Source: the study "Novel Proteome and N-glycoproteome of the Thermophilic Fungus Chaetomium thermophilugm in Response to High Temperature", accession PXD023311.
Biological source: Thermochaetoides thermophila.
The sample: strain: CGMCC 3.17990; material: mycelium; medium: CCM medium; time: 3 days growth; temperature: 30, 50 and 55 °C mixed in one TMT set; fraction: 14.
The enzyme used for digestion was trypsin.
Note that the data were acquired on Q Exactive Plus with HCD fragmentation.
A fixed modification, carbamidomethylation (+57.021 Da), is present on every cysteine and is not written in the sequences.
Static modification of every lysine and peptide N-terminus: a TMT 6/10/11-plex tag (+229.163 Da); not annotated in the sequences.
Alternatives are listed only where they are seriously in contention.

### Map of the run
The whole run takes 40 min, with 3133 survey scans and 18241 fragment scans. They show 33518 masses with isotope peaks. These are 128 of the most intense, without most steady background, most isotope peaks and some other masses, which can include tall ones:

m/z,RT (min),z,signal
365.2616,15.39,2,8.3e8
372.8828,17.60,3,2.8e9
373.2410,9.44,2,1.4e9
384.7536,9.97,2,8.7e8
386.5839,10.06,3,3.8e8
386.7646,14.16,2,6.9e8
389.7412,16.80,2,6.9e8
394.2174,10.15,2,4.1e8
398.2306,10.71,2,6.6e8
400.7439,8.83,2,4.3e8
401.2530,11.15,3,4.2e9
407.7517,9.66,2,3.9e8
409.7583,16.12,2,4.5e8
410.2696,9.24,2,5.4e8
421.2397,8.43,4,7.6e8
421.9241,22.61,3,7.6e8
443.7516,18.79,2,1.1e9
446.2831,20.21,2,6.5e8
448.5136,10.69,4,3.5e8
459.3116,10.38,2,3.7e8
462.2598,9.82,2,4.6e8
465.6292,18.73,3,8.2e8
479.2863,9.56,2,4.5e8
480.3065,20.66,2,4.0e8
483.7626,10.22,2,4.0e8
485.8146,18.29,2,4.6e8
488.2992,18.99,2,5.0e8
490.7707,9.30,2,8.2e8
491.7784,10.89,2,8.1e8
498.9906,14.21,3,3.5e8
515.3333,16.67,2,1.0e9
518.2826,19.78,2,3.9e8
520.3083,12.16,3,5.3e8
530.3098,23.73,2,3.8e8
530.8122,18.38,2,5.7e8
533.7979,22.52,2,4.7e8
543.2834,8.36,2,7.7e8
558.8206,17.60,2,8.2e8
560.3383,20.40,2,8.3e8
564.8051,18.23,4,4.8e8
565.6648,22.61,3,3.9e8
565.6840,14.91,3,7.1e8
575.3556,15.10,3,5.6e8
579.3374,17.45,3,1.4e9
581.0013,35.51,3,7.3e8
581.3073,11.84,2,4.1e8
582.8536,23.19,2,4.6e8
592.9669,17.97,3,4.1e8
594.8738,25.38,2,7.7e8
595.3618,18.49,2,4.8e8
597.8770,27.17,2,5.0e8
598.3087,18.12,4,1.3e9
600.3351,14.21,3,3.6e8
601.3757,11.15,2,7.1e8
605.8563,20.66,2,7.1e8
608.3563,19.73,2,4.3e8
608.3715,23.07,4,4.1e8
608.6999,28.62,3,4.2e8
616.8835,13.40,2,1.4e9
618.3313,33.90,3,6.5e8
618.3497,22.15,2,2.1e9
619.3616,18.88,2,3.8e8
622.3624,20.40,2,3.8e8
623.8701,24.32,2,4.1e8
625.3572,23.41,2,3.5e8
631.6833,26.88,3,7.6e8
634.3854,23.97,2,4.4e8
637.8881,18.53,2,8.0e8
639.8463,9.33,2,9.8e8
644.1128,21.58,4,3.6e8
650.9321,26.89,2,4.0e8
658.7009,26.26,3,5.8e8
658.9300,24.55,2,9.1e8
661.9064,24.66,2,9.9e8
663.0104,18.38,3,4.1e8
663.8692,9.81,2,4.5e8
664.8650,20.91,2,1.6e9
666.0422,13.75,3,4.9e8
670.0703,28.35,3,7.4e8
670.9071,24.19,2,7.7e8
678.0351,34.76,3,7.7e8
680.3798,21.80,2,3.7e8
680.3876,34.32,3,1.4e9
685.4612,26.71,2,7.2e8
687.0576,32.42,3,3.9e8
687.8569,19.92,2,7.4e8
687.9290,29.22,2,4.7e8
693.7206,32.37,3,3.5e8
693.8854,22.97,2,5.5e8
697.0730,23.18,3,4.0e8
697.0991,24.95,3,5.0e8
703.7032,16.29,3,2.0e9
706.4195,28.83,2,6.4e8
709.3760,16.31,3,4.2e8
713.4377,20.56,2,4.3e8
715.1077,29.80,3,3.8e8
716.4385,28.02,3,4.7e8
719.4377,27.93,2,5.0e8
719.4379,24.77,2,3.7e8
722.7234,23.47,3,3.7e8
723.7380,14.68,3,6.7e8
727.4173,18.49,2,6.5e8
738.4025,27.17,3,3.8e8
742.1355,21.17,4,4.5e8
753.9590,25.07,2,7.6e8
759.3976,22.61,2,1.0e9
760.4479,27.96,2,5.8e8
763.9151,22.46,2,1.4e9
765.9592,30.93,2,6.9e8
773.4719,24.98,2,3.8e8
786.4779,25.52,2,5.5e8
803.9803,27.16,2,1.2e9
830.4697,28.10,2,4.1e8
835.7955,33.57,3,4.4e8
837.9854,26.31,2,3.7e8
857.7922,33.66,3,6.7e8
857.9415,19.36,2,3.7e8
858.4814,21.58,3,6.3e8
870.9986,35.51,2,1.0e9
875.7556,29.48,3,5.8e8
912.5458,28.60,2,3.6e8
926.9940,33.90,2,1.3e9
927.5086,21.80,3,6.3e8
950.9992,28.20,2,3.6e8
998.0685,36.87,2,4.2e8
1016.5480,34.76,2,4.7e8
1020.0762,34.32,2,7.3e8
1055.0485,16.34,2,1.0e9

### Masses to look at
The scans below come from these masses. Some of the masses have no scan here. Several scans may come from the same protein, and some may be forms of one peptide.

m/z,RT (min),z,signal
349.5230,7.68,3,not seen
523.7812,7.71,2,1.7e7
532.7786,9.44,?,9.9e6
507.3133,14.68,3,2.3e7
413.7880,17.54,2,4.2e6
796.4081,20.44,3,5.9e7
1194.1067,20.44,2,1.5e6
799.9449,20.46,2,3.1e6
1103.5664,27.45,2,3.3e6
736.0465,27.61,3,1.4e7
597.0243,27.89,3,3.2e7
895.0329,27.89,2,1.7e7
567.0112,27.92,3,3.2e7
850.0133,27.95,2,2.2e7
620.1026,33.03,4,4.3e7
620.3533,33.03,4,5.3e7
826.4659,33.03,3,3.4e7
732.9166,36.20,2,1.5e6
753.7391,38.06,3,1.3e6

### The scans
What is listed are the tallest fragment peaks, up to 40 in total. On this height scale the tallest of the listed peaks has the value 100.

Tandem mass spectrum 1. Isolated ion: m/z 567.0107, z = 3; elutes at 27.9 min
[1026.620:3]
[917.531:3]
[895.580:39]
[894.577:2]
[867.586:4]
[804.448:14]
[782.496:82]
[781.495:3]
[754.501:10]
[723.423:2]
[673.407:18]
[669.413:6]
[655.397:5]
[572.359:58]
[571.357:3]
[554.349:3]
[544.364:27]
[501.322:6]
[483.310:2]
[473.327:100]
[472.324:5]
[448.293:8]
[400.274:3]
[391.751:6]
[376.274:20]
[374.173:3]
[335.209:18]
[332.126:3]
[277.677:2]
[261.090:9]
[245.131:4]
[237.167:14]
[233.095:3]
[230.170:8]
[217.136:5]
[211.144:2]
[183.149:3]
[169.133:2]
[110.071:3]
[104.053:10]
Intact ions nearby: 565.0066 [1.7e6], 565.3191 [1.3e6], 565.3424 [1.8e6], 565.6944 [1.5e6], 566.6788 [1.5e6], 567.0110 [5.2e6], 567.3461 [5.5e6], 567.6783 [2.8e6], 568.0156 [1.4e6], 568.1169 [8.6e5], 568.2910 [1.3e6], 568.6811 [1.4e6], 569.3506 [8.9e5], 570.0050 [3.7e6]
Rank 1: GITAPILMEAPK (0.99)
Source protein: Putative mitochondrial 2-oxodicarboxylate carrier protein (CTHT_0042330, G0SAH7, Chaetomium thermophilum)
Annotated peaks:
| m/z | ion |
|---|---|
| 376.274 | y1 |
| 473.327 | y2 |
| 237.167 | y2++ |
| 544.364 | y3 |
| 673.407 | y4 |
| 804.448 | y5 |
| 917.531 | y6 |
| 400.274 | b2 |
| 501.322 | b3 |
| 572.359 | b4 |
| 669.413 | b5 |
| 782.496 | b6 |
| 895.580 | b7 |
| 1026.620 | b8 |
| 655.397 | y4-H2O |
| 483.310 | b3-H2O |
| 554.349 | b4-H2O |
| 754.501 | a6 |
| 867.586 | a7 |
| 183.149 | internal PI-CO |
| 211.144 | internal PI |
| 217.136 | internal LM-CO |
| 233.095 | internal ME-CO |
| 245.131 | internal LM |
| 261.090 | internal ME |
| 332.126 | internal MEA |
| 374.173 | internal LME |
| 104.053 | Imm-M |
| 230.170 | whole tag |

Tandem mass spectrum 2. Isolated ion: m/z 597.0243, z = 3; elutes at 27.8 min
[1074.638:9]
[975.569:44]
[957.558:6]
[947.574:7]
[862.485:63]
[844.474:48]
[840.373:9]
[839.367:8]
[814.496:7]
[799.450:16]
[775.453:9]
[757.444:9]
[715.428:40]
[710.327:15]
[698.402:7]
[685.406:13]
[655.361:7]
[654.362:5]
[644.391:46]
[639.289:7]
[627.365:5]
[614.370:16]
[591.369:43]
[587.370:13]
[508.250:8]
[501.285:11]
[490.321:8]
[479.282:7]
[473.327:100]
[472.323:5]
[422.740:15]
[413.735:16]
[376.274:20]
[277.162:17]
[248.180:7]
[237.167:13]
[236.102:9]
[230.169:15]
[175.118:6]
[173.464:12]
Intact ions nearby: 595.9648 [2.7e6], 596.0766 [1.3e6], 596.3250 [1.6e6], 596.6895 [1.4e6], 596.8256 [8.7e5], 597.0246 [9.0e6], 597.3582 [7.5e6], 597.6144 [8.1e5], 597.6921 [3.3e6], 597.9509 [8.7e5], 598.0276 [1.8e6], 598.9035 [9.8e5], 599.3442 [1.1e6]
Rank 1: FLTPSSLVAGNPK (0.99)
Source protein: Fimbrin (CTHT_0045270, G0S9B9, Chaetomium thermophilum)
Annotated peaks:
| m/z | ion |
|---|---|
| 376.274 | y1 |
| 473.327 | y2 |
| 237.167 | y2++ |
| 587.370 | y3 |
| 644.391 | y4 |
| 715.428 | y5 |
| 814.496 | y6 |
| 490.321 | b2 |
| 591.369 | b3 |
| 775.453 | b5 |
| 862.485 | b6 |
| 975.569 | b7 |
| 1074.638 | b8 |
| 627.365 | y4-NH3 |
| 698.402 | y5-NH3 |
| 757.444 | b5-H2O |
| 844.474 | b6-H2O |
| 957.558 | b7-H2O |
| 947.574 | a7 |
| 230.169 | whole tag |

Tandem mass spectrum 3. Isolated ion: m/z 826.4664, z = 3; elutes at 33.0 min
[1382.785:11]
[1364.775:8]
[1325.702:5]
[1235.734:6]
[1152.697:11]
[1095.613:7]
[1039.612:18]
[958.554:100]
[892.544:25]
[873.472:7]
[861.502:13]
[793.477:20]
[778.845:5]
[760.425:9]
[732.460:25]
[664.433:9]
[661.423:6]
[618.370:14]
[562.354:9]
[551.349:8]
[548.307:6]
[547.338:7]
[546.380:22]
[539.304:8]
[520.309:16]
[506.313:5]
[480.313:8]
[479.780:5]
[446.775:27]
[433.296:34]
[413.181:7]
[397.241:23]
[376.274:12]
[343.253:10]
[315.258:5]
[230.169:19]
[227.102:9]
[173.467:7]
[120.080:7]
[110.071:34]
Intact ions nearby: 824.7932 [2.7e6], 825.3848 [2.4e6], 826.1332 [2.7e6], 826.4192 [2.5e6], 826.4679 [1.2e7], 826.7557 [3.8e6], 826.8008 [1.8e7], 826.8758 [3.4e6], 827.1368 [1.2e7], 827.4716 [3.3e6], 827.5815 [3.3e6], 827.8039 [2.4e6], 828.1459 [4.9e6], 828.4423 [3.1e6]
Rank 1: LHALEVFLTEHPEWIGK (0.99)
Source protein: Trehalose-6-phosphate synthase (CTHT_0019220, G0S308, Chaetomium thermophilum)
Annotated peaks:
| m/z | ion |
|---|---|
| 376.274 | y1 |
| 433.296 | y2 |
| 546.380 | y3 |
| 732.460 | y4 |
| 861.502 | y5 |
| 958.554 | y6 |
| 479.780 | y6++ |
| 1095.613 | y7 |
| 548.307 | y7++ |
| 1325.702 | y9 |
| 343.253 | b1 |
| 480.313 | b2 |
| 551.349 | b3 |
| 664.433 | b4 |
| 793.477 | b5 |
| 397.241 | b5++ |
| 892.544 | b6 |
| 446.775 | b6++ |
| 1039.612 | b7 |
| 520.309 | b7++ |
| 1152.697 | b8 |
| 1382.785 | b10 |
| 760.425 | b11++ |
| 873.472 | b13++ |
| 539.304 | y7-H2O++ |
| 1235.734 | b9-H2O |
| 618.370 | b9-H2O++ |
| 1364.775 | b10-H2O |
| 315.258 | a1 |
| 227.102 | internal PE |
| 413.181 | internal PEW |
| 110.071 | Imm-H |
| 120.080 | Imm-F |
| 230.169 | whole tag |

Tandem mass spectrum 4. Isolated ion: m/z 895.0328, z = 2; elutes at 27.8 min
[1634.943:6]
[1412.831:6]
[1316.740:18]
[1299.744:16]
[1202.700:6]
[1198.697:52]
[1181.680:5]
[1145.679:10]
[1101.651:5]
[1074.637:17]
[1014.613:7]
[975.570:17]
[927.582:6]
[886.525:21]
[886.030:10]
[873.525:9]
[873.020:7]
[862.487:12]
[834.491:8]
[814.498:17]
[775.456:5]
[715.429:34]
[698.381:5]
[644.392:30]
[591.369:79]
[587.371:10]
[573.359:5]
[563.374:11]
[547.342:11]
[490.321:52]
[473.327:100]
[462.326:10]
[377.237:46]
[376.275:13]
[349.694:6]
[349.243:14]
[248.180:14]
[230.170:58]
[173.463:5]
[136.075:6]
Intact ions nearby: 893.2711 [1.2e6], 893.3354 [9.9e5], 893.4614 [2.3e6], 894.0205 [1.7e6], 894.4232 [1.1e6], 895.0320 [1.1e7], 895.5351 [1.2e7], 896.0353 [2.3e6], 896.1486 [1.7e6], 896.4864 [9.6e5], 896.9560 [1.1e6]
Same neutral mass as scan 2, at another charge and at about the same time. Shared peaks include scan 2's b7, b8, y1, y2, y3, y4, y5 and y6.
Rank 1: FLTPSSLVAGNPK (0.99)
Source protein: Fimbrin (CTHT_0045270, G0S9B9, Chaetomium thermophilum)
Annotated peaks:
| m/z | ion |
|---|---|
| 376.275 | y1 |
| 473.327 | y2 |
| 587.371 | y3 |
| 644.392 | y4 |
| 715.429 | y5 |
| 814.498 | y6 |
| 927.582 | y7 |
| 1014.613 | y8 |
| 1101.651 | y9 |
| 1198.697 | y10 |
| 1299.744 | y11 |
| 1412.831 | y12 |
| 377.237 | b1 |
| 490.321 | b2 |
| 591.369 | b3 |
| 775.456 | b5 |
| 862.487 | b6 |
| 975.570 | b7 |
| 1074.637 | b8 |
| 1145.679 | b9 |
| 1202.700 | b10 |
| 1316.740 | b11 |
| 1181.680 | y10-NH3 |
| 573.359 | b3-H2O |
| 349.243 | a1 |
| 462.326 | a2 |
| 563.374 | a3 |
| 834.491 | a6 |
| 886.030 | p-H2O++ |
| 886.525 | p-NH3++ |
| 230.170 | whole tag |

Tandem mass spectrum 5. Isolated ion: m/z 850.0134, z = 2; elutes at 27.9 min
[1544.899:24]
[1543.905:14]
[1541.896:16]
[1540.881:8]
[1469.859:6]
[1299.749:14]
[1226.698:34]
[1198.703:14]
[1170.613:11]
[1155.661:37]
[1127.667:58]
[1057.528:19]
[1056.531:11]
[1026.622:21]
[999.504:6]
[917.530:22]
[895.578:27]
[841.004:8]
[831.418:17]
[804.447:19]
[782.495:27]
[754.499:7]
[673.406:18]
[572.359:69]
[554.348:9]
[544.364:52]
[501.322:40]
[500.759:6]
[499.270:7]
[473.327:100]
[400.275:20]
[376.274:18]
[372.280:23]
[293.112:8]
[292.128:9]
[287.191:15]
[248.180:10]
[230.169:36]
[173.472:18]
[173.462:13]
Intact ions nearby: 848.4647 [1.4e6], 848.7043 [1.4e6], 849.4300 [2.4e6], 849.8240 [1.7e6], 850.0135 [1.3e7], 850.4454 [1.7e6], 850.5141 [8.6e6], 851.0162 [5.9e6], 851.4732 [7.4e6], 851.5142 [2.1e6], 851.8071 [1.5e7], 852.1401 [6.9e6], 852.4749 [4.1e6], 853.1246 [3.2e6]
Same neutral mass as scan 1, in a different charge state and at about the same time. The peaks in common include that scan's b7, b8, y1, y2, y3, y4, y5 and y6.
Rank 1: GITAPILMEAPK (0.99)
Source protein: Putative mitochondrial 2-oxodicarboxylate carrier protein (CTHT_0042330, G0SAH7, Chaetomium thermophilum)
Annotated peaks:
| m/z | ion |
|---|---|
| 376.274 | y1 |
| 473.327 | y2 |
| 544.364 | y3 |
| 673.406 | y4 |
| 804.447 | y5 |
| 917.530 | y6 |
| 1127.667 | y8 |
| 1198.703 | y9 |
| 1299.749 | y10 |
| 287.191 | b1 |
| 400.275 | b2 |
| 501.322 | b3 |
| 572.359 | b4 |
| 782.495 | b6 |
| 895.578 | b7 |
| 1026.622 | b8 |
| 1155.661 | b9 |
| 1226.698 | b10 |
| 554.348 | b4-H2O |
| 372.280 | a2 |
| 754.499 | a6 |
| 841.004 | p-H2O++ |
| 230.169 | whole tag |

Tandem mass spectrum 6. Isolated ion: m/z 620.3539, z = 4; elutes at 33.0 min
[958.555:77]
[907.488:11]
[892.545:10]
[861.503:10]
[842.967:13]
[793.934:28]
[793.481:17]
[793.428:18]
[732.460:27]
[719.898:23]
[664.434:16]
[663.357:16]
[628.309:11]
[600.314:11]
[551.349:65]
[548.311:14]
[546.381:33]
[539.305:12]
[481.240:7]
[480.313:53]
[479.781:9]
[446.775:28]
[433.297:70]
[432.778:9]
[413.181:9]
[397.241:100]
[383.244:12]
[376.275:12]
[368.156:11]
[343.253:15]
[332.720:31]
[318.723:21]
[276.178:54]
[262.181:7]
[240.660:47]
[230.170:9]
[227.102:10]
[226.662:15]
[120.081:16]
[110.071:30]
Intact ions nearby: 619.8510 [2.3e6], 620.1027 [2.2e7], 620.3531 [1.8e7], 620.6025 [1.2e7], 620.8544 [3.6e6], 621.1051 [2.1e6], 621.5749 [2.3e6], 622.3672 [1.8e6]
Rank 1: LHALEVFLTEHPEWIGK as its M+1 isotope (0.99)
Source protein: Trehalose-6-phosphate synthase (CTHT_0019220, G0S308, Chaetomium thermophilum)
Annotated peaks:
| m/z | ion |
|---|---|
| 376.275 | y1 |
| 433.297 | y2 |
| 546.381 | y3 |
| 732.460 | y4 |
| 861.503 | y5 |
| 958.555 | y6 |
| 479.781 | y6++ |
| 548.311 | y7++ |
| 663.357 | y9++ |
| 719.898 | y10++ |
| 793.428 | y11++ |
| 842.967 | y12++ |
| 907.488 | y13++ |
| 343.253 | b1 |
| 480.313 | b2 |
| 240.660 | b2++ |
| 551.349 | b3 |
| 276.178 | b3++ |
| 664.434 | b4 |
| 332.720 | b4++ |
| 793.481 | b5 |
| 397.241 | b5++ |
| 892.545 | b6 |
| 446.775 | b6++ |
| 539.305 | y7-H2O++ |
| 227.102 | internal PE |
| 368.156 | internal TEH |
| 413.181 | internal PEW |
| 481.240 | internal LTEH |
| 110.071 | Imm-H |
| 120.081 | Imm-F |
| 230.170 | whole tag |
| 793.934 | y11++ isotope |

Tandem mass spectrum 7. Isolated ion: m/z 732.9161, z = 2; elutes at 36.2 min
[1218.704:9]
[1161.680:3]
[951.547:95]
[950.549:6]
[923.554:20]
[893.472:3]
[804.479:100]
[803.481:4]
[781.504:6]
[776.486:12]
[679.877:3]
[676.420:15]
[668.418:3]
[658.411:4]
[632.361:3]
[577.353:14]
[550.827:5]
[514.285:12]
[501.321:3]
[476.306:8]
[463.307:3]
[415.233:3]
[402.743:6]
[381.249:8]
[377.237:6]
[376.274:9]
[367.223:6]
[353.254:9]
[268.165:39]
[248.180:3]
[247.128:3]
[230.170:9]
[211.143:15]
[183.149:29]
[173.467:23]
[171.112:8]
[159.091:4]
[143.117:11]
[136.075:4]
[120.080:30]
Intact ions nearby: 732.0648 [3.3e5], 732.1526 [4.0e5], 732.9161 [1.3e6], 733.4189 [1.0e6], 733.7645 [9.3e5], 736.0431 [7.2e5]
Rank 1: FVTVGAFPIGID (0.99)
Source protein: Trehalose-6-phosphate synthase (CTHT_0019220, G0S308, Chaetomium thermophilum)
Annotated peaks:
| m/z | ion |
|---|---|
| 247.128 | y2 |
| 514.285 | y5 |
| 377.237 | b1 |
| 476.306 | b2 |
| 577.353 | b3 |
| 676.420 | b4 |
| 804.479 | b6 |
| 951.547 | b7 |
| 1161.680 | b9 |
| 1218.704 | b10 |
| 658.411 | b4-H2O |
| 776.486 | a6 |
| 923.554 | a7 |
| 143.117 | internal IG-CO |
| 171.112 | internal IG |
| 183.149 | internal PI-CO |
| 211.143 | internal PI |
| 268.165 | internal PIG |
| 381.249 | internal PIGI |
| 415.233 | internal FPIG |
| 120.080 | Imm-F |
| 230.170 | whole tag |

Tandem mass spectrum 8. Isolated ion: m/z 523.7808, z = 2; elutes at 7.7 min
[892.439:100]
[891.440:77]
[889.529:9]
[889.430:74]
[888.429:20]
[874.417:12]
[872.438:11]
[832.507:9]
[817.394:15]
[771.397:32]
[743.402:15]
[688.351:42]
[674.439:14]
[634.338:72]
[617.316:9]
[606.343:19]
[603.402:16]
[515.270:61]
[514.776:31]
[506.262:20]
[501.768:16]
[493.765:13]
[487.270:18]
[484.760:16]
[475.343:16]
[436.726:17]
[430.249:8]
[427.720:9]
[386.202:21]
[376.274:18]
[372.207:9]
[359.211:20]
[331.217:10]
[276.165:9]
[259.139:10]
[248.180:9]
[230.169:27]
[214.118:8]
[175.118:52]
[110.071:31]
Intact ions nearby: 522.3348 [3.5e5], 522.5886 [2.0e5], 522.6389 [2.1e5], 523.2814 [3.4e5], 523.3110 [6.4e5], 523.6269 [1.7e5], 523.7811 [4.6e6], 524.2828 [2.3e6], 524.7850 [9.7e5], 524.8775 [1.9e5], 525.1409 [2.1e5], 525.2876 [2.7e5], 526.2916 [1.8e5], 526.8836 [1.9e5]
Rank 1: EAGFHTR (0.98)
Source protein: 5-methyltetrahydropteroyltriglutamate--homocysteine S-methyltransferase (CTHT_0023250, G0S4R4, Chaetomium thermophilum)
Annotated peaks:
| m/z | ion |
|---|---|
| 175.118 | y1 |
| 276.165 | y2 |
| 617.316 | y5 |
| 688.351 | y6 |
| 359.211 | b1 |
| 430.249 | b2 |
| 487.270 | b3 |
| 634.338 | b4 |
| 771.397 | b5 |
| 386.202 | b5++ |
| 872.438 | b6 |
| 436.726 | b6++ |
| 259.139 | y2-NH3 |
| 427.720 | b6-H2O++ |
| 331.217 | a1 |
| 606.343 | a4 |
| 743.402 | a5 |
| 514.776 | p-H2O++ |
| 515.270 | p-NH3++ |
| 110.071 | Imm-H |
| 230.169 | whole tag |

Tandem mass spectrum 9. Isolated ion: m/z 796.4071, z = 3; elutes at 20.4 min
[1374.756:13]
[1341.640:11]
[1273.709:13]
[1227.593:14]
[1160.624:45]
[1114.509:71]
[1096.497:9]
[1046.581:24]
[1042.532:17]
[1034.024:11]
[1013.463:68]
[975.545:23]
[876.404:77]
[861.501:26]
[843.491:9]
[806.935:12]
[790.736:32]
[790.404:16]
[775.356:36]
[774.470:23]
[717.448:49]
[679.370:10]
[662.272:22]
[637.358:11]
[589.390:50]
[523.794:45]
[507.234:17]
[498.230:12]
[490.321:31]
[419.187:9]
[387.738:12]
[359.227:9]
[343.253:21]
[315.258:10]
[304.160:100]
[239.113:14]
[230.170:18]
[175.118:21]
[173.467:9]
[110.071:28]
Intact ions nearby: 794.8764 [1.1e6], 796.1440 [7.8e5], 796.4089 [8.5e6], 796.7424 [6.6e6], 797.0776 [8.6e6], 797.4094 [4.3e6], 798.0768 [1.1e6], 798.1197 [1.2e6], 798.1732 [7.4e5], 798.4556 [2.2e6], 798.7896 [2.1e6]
Rank 1: IFVQGSNANITHTINEDER (0.99)
Source protein: Fimbrin (CTHT_0045270, G0S9B9, Chaetomium thermophilum)
Annotated peaks:
| m/z | ion |
|---|---|
| 175.118 | y1 |
| 304.160 | y2 |
| 419.187 | y3 |
| 662.272 | y5 |
| 775.356 | y6 |
| 876.404 | y7 |
| 1013.463 | y8 |
| 507.234 | y8++ |
| 1114.509 | y9 |
| 1227.593 | y10 |
| 1341.640 | y11 |
| 343.253 | b1 |
| 490.321 | b2 |
| 589.390 | b3 |
| 717.448 | b4 |
| 774.470 | b5 |
| 861.501 | b6 |
| 975.545 | b7 |
| 1046.581 | b8 |
| 1160.624 | b9 |
| 1273.709 | b10 |
| 1374.756 | b11 |
| 806.935 | b13++ |
| 1042.532 | b17++ |
| 498.230 | y8-H2O++ |
| 1096.497 | y9-H2O |
| 843.491 | b6-H2O |
| 1034.024 | b17-NH3++ |
| 315.258 | a1 |
| 790.404 | p-H2O+++ |
| 790.736 | p-NH3+++ |
| 239.113 | internal TH |
| 110.071 | Imm-H |
| 230.170 | whole tag |

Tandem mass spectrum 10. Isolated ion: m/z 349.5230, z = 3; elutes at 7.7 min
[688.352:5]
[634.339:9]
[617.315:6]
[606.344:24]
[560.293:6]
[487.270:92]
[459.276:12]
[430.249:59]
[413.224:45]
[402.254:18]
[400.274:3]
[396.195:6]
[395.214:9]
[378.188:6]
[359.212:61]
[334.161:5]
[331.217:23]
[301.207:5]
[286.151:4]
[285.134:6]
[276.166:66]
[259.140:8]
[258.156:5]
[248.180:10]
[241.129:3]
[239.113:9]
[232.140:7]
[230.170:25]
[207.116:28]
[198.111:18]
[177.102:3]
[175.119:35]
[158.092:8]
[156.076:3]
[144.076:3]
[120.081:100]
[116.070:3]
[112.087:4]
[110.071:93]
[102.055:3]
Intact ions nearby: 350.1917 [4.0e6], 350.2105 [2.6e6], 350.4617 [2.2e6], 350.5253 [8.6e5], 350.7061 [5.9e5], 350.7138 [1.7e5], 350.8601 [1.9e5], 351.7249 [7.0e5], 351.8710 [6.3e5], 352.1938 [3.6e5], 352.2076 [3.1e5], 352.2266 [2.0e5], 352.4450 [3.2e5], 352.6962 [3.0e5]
The same neutral mass as scan 8, at another charge and at about the same time. Recurring here: scan 8's b1, b2, b3, b4, y1, y2, y5 and y6.
Rank 1: EAGFHTR (0.99)
Source protein: 5-methyltetrahydropteroyltriglutamate--homocysteine S-methyltransferase (CTHT_0023250, G0S4R4, Chaetomium thermophilum)
Annotated peaks:
| m/z | ion |
|---|---|
| 175.119 | y1 |
| 276.166 | y2 |
| 413.224 | y3 |
| 207.116 | y3++ |
| 560.293 | y4 |
| 617.315 | y5 |
| 688.352 | y6 |
| 359.212 | b1 |
| 430.249 | b2 |
| 487.270 | b3 |
| 634.339 | b4 |
| 158.092 | y1-NH3 |
| 258.156 | y2-H2O |
| 259.140 | y2-NH3 |
| 395.214 | y3-H2O |
| 396.195 | y3-NH3 |
| 198.111 | y3-H2O++ |
| 331.217 | a1 |
| 402.254 | a2 |
| 459.276 | a3 |
| 606.344 | a4 |
| 239.113 | internal HT |
| 285.134 | internal FH |
| 102.055 | Imm-E |
| 110.071 | Imm-H |
| 112.087 | Imm-R-NH3 |
| 120.081 | Imm-F |
| 230.170 | whole tag |

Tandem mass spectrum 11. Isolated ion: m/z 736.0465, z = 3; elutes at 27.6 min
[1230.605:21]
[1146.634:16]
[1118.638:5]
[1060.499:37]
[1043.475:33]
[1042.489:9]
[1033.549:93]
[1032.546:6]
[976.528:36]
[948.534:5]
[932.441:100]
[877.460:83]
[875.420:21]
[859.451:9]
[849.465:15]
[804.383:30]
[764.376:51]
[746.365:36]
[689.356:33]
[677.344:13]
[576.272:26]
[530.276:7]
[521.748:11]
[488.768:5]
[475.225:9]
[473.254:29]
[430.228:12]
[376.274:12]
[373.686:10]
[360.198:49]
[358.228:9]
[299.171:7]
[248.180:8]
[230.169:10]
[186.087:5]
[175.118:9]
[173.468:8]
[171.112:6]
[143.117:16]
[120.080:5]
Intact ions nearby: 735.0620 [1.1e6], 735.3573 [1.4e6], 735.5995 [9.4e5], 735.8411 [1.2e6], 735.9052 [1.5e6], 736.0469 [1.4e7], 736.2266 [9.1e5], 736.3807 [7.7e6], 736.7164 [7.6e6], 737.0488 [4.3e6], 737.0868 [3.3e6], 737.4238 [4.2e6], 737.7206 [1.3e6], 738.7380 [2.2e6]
Rank 1: QN(deam)GFSLVGIQGADITDGQR (0.98)
Source protein: Fimbrin (CTHT_0045270, G0S9B9, Chaetomium thermophilum)
Annotated peaks:
| m/z | ion |
|---|---|
| 175.118 | y1 |
| 360.198 | y3 |
| 475.225 | y4 |
| 576.272 | y5 |
| 689.356 | y6 |
| 804.383 | y7 |
| 875.420 | y8 |
| 932.441 | y9 |
| 1060.499 | y10 |
| 1230.605 | y12 |
| 358.228 | b1 |
| 473.254 | b2 |
| 530.276 | b3 |
| 677.344 | b4 |
| 764.376 | b5 |
| 877.460 | b6 |
| 976.528 | b7 |
| 1033.549 | b8 |
| 1146.634 | b9 |
| 1042.489 | y10-H2O |
| 1043.475 | y10-NH3 |
| 521.748 | y10-H2O++ |
| 746.365 | b5-H2O |
| 859.451 | b6-H2O |
| 849.465 | a6 |
| 948.534 | a7 |
| 1118.638 | a9 |
| 143.117 | internal GI-CO |
| 171.112 | internal GI |
| 186.087 | internal QG |
| 299.171 | internal GIQ |
| 120.080 | Imm-F |
| 230.169 | whole tag |

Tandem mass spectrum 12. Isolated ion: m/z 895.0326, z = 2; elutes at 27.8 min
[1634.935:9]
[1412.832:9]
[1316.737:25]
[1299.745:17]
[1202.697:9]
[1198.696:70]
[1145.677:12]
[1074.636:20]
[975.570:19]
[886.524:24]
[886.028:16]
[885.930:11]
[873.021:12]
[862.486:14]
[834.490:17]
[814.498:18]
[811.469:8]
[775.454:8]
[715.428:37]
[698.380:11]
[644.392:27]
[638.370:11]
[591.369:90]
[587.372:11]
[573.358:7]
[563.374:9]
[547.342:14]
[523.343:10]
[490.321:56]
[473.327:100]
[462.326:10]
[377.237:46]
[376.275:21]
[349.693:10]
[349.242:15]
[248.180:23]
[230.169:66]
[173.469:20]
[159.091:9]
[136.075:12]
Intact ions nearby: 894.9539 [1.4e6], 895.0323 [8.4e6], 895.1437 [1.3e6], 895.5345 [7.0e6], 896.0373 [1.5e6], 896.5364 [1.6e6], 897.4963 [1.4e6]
The same precursor as scan 4 and at about the same time. The peaks in common include that scan's y2, y3, y4, y5, y6, y10, y11 and y12.
Rank 1: FLTPSSLVAGNPK (0.99)
Source protein: Fimbrin (CTHT_0045270, G0S9B9, Chaetomium thermophilum)
Annotated peaks:
| m/z | ion |
|---|---|
| 376.275 | y1 |
| 473.327 | y2 |
| 587.372 | y3 |
| 644.392 | y4 |
| 715.428 | y5 |
| 814.498 | y6 |
| 1198.696 | y10 |
| 1299.745 | y11 |
| 1412.832 | y12 |
| 377.237 | b1 |
| 490.321 | b2 |
| 591.369 | b3 |
| 775.454 | b5 |
| 862.486 | b6 |
| 975.570 | b7 |
| 1074.636 | b8 |
| 1145.677 | b9 |
| 1202.697 | b10 |
| 1316.737 | b11 |
| 573.358 | b3-H2O |
| 349.242 | a1 |
| 462.326 | a2 |
| 563.374 | a3 |
| 834.490 | a6 |
| 886.028 | p-H2O++ |
| 886.524 | p-NH3++ |
| 230.169 | whole tag |

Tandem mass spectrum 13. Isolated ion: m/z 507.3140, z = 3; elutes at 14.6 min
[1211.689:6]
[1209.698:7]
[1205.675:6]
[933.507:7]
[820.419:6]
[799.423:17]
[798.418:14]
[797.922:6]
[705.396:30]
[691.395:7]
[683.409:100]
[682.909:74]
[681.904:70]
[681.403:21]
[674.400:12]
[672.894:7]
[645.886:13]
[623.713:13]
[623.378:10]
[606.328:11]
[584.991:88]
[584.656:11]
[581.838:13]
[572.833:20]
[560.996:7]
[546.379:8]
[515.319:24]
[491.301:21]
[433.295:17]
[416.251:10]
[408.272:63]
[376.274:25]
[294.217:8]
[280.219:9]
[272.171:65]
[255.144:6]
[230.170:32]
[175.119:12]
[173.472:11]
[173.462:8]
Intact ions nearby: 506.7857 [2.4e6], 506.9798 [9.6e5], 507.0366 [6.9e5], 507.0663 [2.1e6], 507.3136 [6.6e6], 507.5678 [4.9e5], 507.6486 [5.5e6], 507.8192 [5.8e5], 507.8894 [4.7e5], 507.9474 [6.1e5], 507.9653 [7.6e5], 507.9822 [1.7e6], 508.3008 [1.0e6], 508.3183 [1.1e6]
Rank 1: KLDVDDK (0.99)
Source protein: Fimbrin (CTHT_0045270, G0S9B9, Chaetomium thermophilum)
Annotated peaks:
| m/z | ion |
|---|---|
| 376.274 | y1 |
| 491.301 | y2 |
| 606.328 | y3 |
| 705.396 | y4 |
| 820.419 | y5 |
| 933.507 | y6 |
| 294.217 | b1++ |
| 408.272 | b3++ |
| 515.319 | b5++ |
| 572.833 | b6++ |
| 230.170 | whole tag |

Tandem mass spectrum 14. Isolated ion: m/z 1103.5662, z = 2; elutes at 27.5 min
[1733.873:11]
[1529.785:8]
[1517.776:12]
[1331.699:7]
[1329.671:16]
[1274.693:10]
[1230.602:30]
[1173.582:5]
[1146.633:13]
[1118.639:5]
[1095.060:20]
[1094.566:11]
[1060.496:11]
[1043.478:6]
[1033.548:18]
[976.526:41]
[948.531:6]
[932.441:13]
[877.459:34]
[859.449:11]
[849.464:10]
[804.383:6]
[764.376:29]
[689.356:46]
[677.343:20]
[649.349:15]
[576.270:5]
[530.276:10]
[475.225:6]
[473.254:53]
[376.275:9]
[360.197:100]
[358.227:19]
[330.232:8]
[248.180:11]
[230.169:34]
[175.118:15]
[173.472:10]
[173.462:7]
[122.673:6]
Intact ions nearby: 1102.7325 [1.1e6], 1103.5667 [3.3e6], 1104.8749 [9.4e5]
Same neutral mass as scan 11, at another charge and at about the same time. Shared peaks include that scan's y3, y4, y5, y6, y7, y9, y10 and y12.
Rank 1: QN(deam)GFSLVGIQGADITDGQR (0.99)
Source protein: Fimbrin (CTHT_0045270, G0S9B9, Chaetomium thermophilum)
Annotated peaks:
| m/z | ion |
|---|---|
| 175.118 | y1 |
| 360.197 | y3 |
| 475.225 | y4 |
| 576.270 | y5 |
| 689.356 | y6 |
| 804.383 | y7 |
| 932.441 | y9 |
| 1060.496 | y10 |
| 1173.582 | y11 |
| 1230.602 | y12 |
| 1329.671 | y13 |
| 1529.785 | y15 |
| 1733.873 | y17 |
| 358.227 | b1 |
| 473.254 | b2 |
| 530.276 | b3 |
| 677.343 | b4 |
| 764.376 | b5 |
| 877.459 | b6 |
| 976.526 | b7 |
| 1033.548 | b8 |
| 1146.633 | b9 |
| 1274.693 | b10 |
| 1517.776 | b13 |
| 1043.478 | y10-NH3 |
| 859.449 | b6-H2O |
| 330.232 | a1 |
| 649.349 | a4 |
| 849.464 | a6 |
| 948.531 | a7 |
| 1118.639 | a9 |
| 1094.566 | p-H2O++ |
| 1095.060 | p-NH3++ |
| 230.169 | whole tag |

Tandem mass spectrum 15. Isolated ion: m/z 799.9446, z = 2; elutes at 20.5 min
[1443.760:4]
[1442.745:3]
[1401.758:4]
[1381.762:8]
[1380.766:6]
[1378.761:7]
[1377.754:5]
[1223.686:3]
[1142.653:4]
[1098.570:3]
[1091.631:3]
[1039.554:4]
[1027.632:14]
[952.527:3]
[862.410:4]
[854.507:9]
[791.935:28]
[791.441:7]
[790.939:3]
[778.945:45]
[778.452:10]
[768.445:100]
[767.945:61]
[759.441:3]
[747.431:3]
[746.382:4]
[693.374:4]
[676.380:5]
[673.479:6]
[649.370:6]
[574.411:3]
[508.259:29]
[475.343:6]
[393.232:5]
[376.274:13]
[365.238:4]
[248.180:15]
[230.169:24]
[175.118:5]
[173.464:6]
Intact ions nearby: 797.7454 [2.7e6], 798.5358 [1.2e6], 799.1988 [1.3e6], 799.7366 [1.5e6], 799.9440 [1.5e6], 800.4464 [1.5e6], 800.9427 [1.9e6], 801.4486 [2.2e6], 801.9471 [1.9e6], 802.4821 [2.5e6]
Rank 1: YN(deam)GM(ox)VDVVVK (0.99)
Source protein: Putative mitochondrial 2-oxodicarboxylate carrier protein (CTHT_0042330, G0SAH7, Chaetomium thermophilum)
Annotated peaks:
| m/z | ion |
|---|---|
| 376.274 | y1 |
| 475.343 | y2 |
| 574.411 | y3 |
| 673.479 | y4 |
| 1091.631 | y8 |
| 393.232 | b1 |
| 508.259 | b2 |
| 1027.632 | y8-CH4SO |
| 1142.653 | y9-CH4SO |
| 862.410 | b6-CH4SO |
| 365.238 | a1 |
| 767.945 | p-CH4SO++ |
| 790.939 | p-H2O++ |
| 230.169 | whole tag |
| 768.445 | p-CH4SO++ isotope |

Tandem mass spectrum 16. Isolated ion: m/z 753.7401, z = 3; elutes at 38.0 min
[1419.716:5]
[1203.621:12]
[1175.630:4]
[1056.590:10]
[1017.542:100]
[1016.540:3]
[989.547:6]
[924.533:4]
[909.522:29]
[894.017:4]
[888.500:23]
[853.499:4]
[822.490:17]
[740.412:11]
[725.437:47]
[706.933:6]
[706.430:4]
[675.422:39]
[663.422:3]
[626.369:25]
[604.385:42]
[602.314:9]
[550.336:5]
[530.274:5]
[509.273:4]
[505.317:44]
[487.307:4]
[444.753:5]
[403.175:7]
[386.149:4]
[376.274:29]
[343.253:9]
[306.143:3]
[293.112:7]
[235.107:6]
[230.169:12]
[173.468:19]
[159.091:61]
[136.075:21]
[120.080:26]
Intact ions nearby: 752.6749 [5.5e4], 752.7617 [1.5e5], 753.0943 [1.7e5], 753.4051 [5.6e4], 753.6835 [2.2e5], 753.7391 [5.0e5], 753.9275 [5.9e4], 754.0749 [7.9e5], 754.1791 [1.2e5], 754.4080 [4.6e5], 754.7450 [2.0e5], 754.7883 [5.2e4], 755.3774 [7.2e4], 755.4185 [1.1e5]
Rank 1: LPADVYEWFSFAVEK (0.99)
Source protein: 5-methyltetrahydropteroyltriglutamate--homocysteine S-methyltransferase (CTHT_0023250, G0S4R4, Chaetomium thermophilum)
Annotated peaks:
| m/z | ion |
|---|---|
| 376.274 | y1 |
| 505.317 | y2 |
| 604.385 | y3 |
| 675.422 | y4 |
| 822.490 | y5 |
| 909.522 | y6 |
| 1056.590 | y7 |
| 343.253 | b1 |
| 626.369 | b4 |
| 725.437 | b5 |
| 888.500 | b6 |
| 1017.542 | b7 |
| 1203.621 | b8 |
| 487.307 | y2-H2O |
| 1419.716 | b10-H2O |
| 989.547 | a7 |
| 1175.630 | a8 |
| 235.107 | internal FS |
| 293.112 | internal YE |
| 306.143 | internal SFA |
| 120.080 | Imm-F |
| 136.075 | Imm-Y |
| 159.091 | Imm-W |
| 230.169 | whole tag |

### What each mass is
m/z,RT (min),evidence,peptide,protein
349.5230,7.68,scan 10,EAGFHTR,5-methyltetrahydropteroyltriglutamate--homocysteine S-methyltransferase (G0S4R4)
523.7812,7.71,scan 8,EAGFHTR,5-methyltetrahydropteroyltriglutamate--homocysteine S-methyltransferase (G0S4R4)
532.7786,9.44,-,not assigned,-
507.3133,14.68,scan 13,KLDVDDK,Fimbrin (G0S9B9)
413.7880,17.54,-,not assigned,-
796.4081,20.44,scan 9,IFVQGSNANITHTINEDER,Fimbrin (G0S9B9)
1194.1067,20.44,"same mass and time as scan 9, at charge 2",IFVQGSNANITHTINEDER,Fimbrin (G0S9B9)
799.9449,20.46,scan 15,YN(deam)GM(ox)VDVVVK,Putative mitochondrial 2-oxodicarboxylate carrier protein (G0SAH7)
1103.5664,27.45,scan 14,QN(deam)GFSLVGIQGADITDGQR,Fimbrin (G0S9B9)
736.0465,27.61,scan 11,QN(deam)GFSLVGIQGADITDGQR,Fimbrin (G0S9B9)
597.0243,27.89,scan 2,FLTPSSLVAGNPK,Fimbrin (G0S9B9)
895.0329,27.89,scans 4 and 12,FLTPSSLVAGNPK,Fimbrin (G0S9B9)
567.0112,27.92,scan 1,GITAPILMEAPK,Putative mitochondrial 2-oxodicarboxylate carrier protein (G0SAH7)
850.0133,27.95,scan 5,GITAPILMEAPK,Putative mitochondrial 2-oxodicarboxylate carrier protein (G0SAH7)
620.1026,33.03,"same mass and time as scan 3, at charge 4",LHALEVFLTEHPEWIGK,Trehalose-6-phosphate synthase (G0S308)
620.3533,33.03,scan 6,LHALEVFLTEHPEWIGK as its M+1 isotope,Trehalose-6-phosphate synthase (G0S308)
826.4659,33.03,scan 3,LHALEVFLTEHPEWIGK,Trehalose-6-phosphate synthase (G0S308)
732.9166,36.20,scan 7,FVTVGAFPIGID,Trehalose-6-phosphate synthase (G0S308)
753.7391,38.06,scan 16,LPADVYEWFSFAVEK,5-methyltetrahydropteroyltriglutamate--homocysteine S-methyltransferase (G0S4R4)

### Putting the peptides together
- Scans 1, 5 and 15: 2 peptides of Putative mitochondrial 2-oxodicarboxylate carrier protein (CTHT_0042330, G0SAH7, Chaetomium thermophilum). These scans cover residues 70-81 and 144-153 of its 299 residues.
- Scans 2, 4, 9, 11, 12, 13 and 14: 4 peptides of Fimbrin (CTHT_0045270, G0S9B9, Chaetomium thermophilum). These scans cover residues 29-35, 124-142, 366-378 and 490-508 of its 651 residues.
- Scans 3, 6 and 7: 2 peptides of Trehalose-6-phosphate synthase (CTHT_0019220, G0S308, Chaetomium thermophilum). These scans cover residues 242-253 and 299-315 of its 546 residues.
- Scans 8, 10 and 16: 2 peptides of 5-methyltetrahydropteroyltriglutamate--homocysteine S-methyltransferase (CTHT_0023250, G0S4R4, Chaetomium thermophilum). These scans cover residues 151-157 and 346-360 of its 769 residues.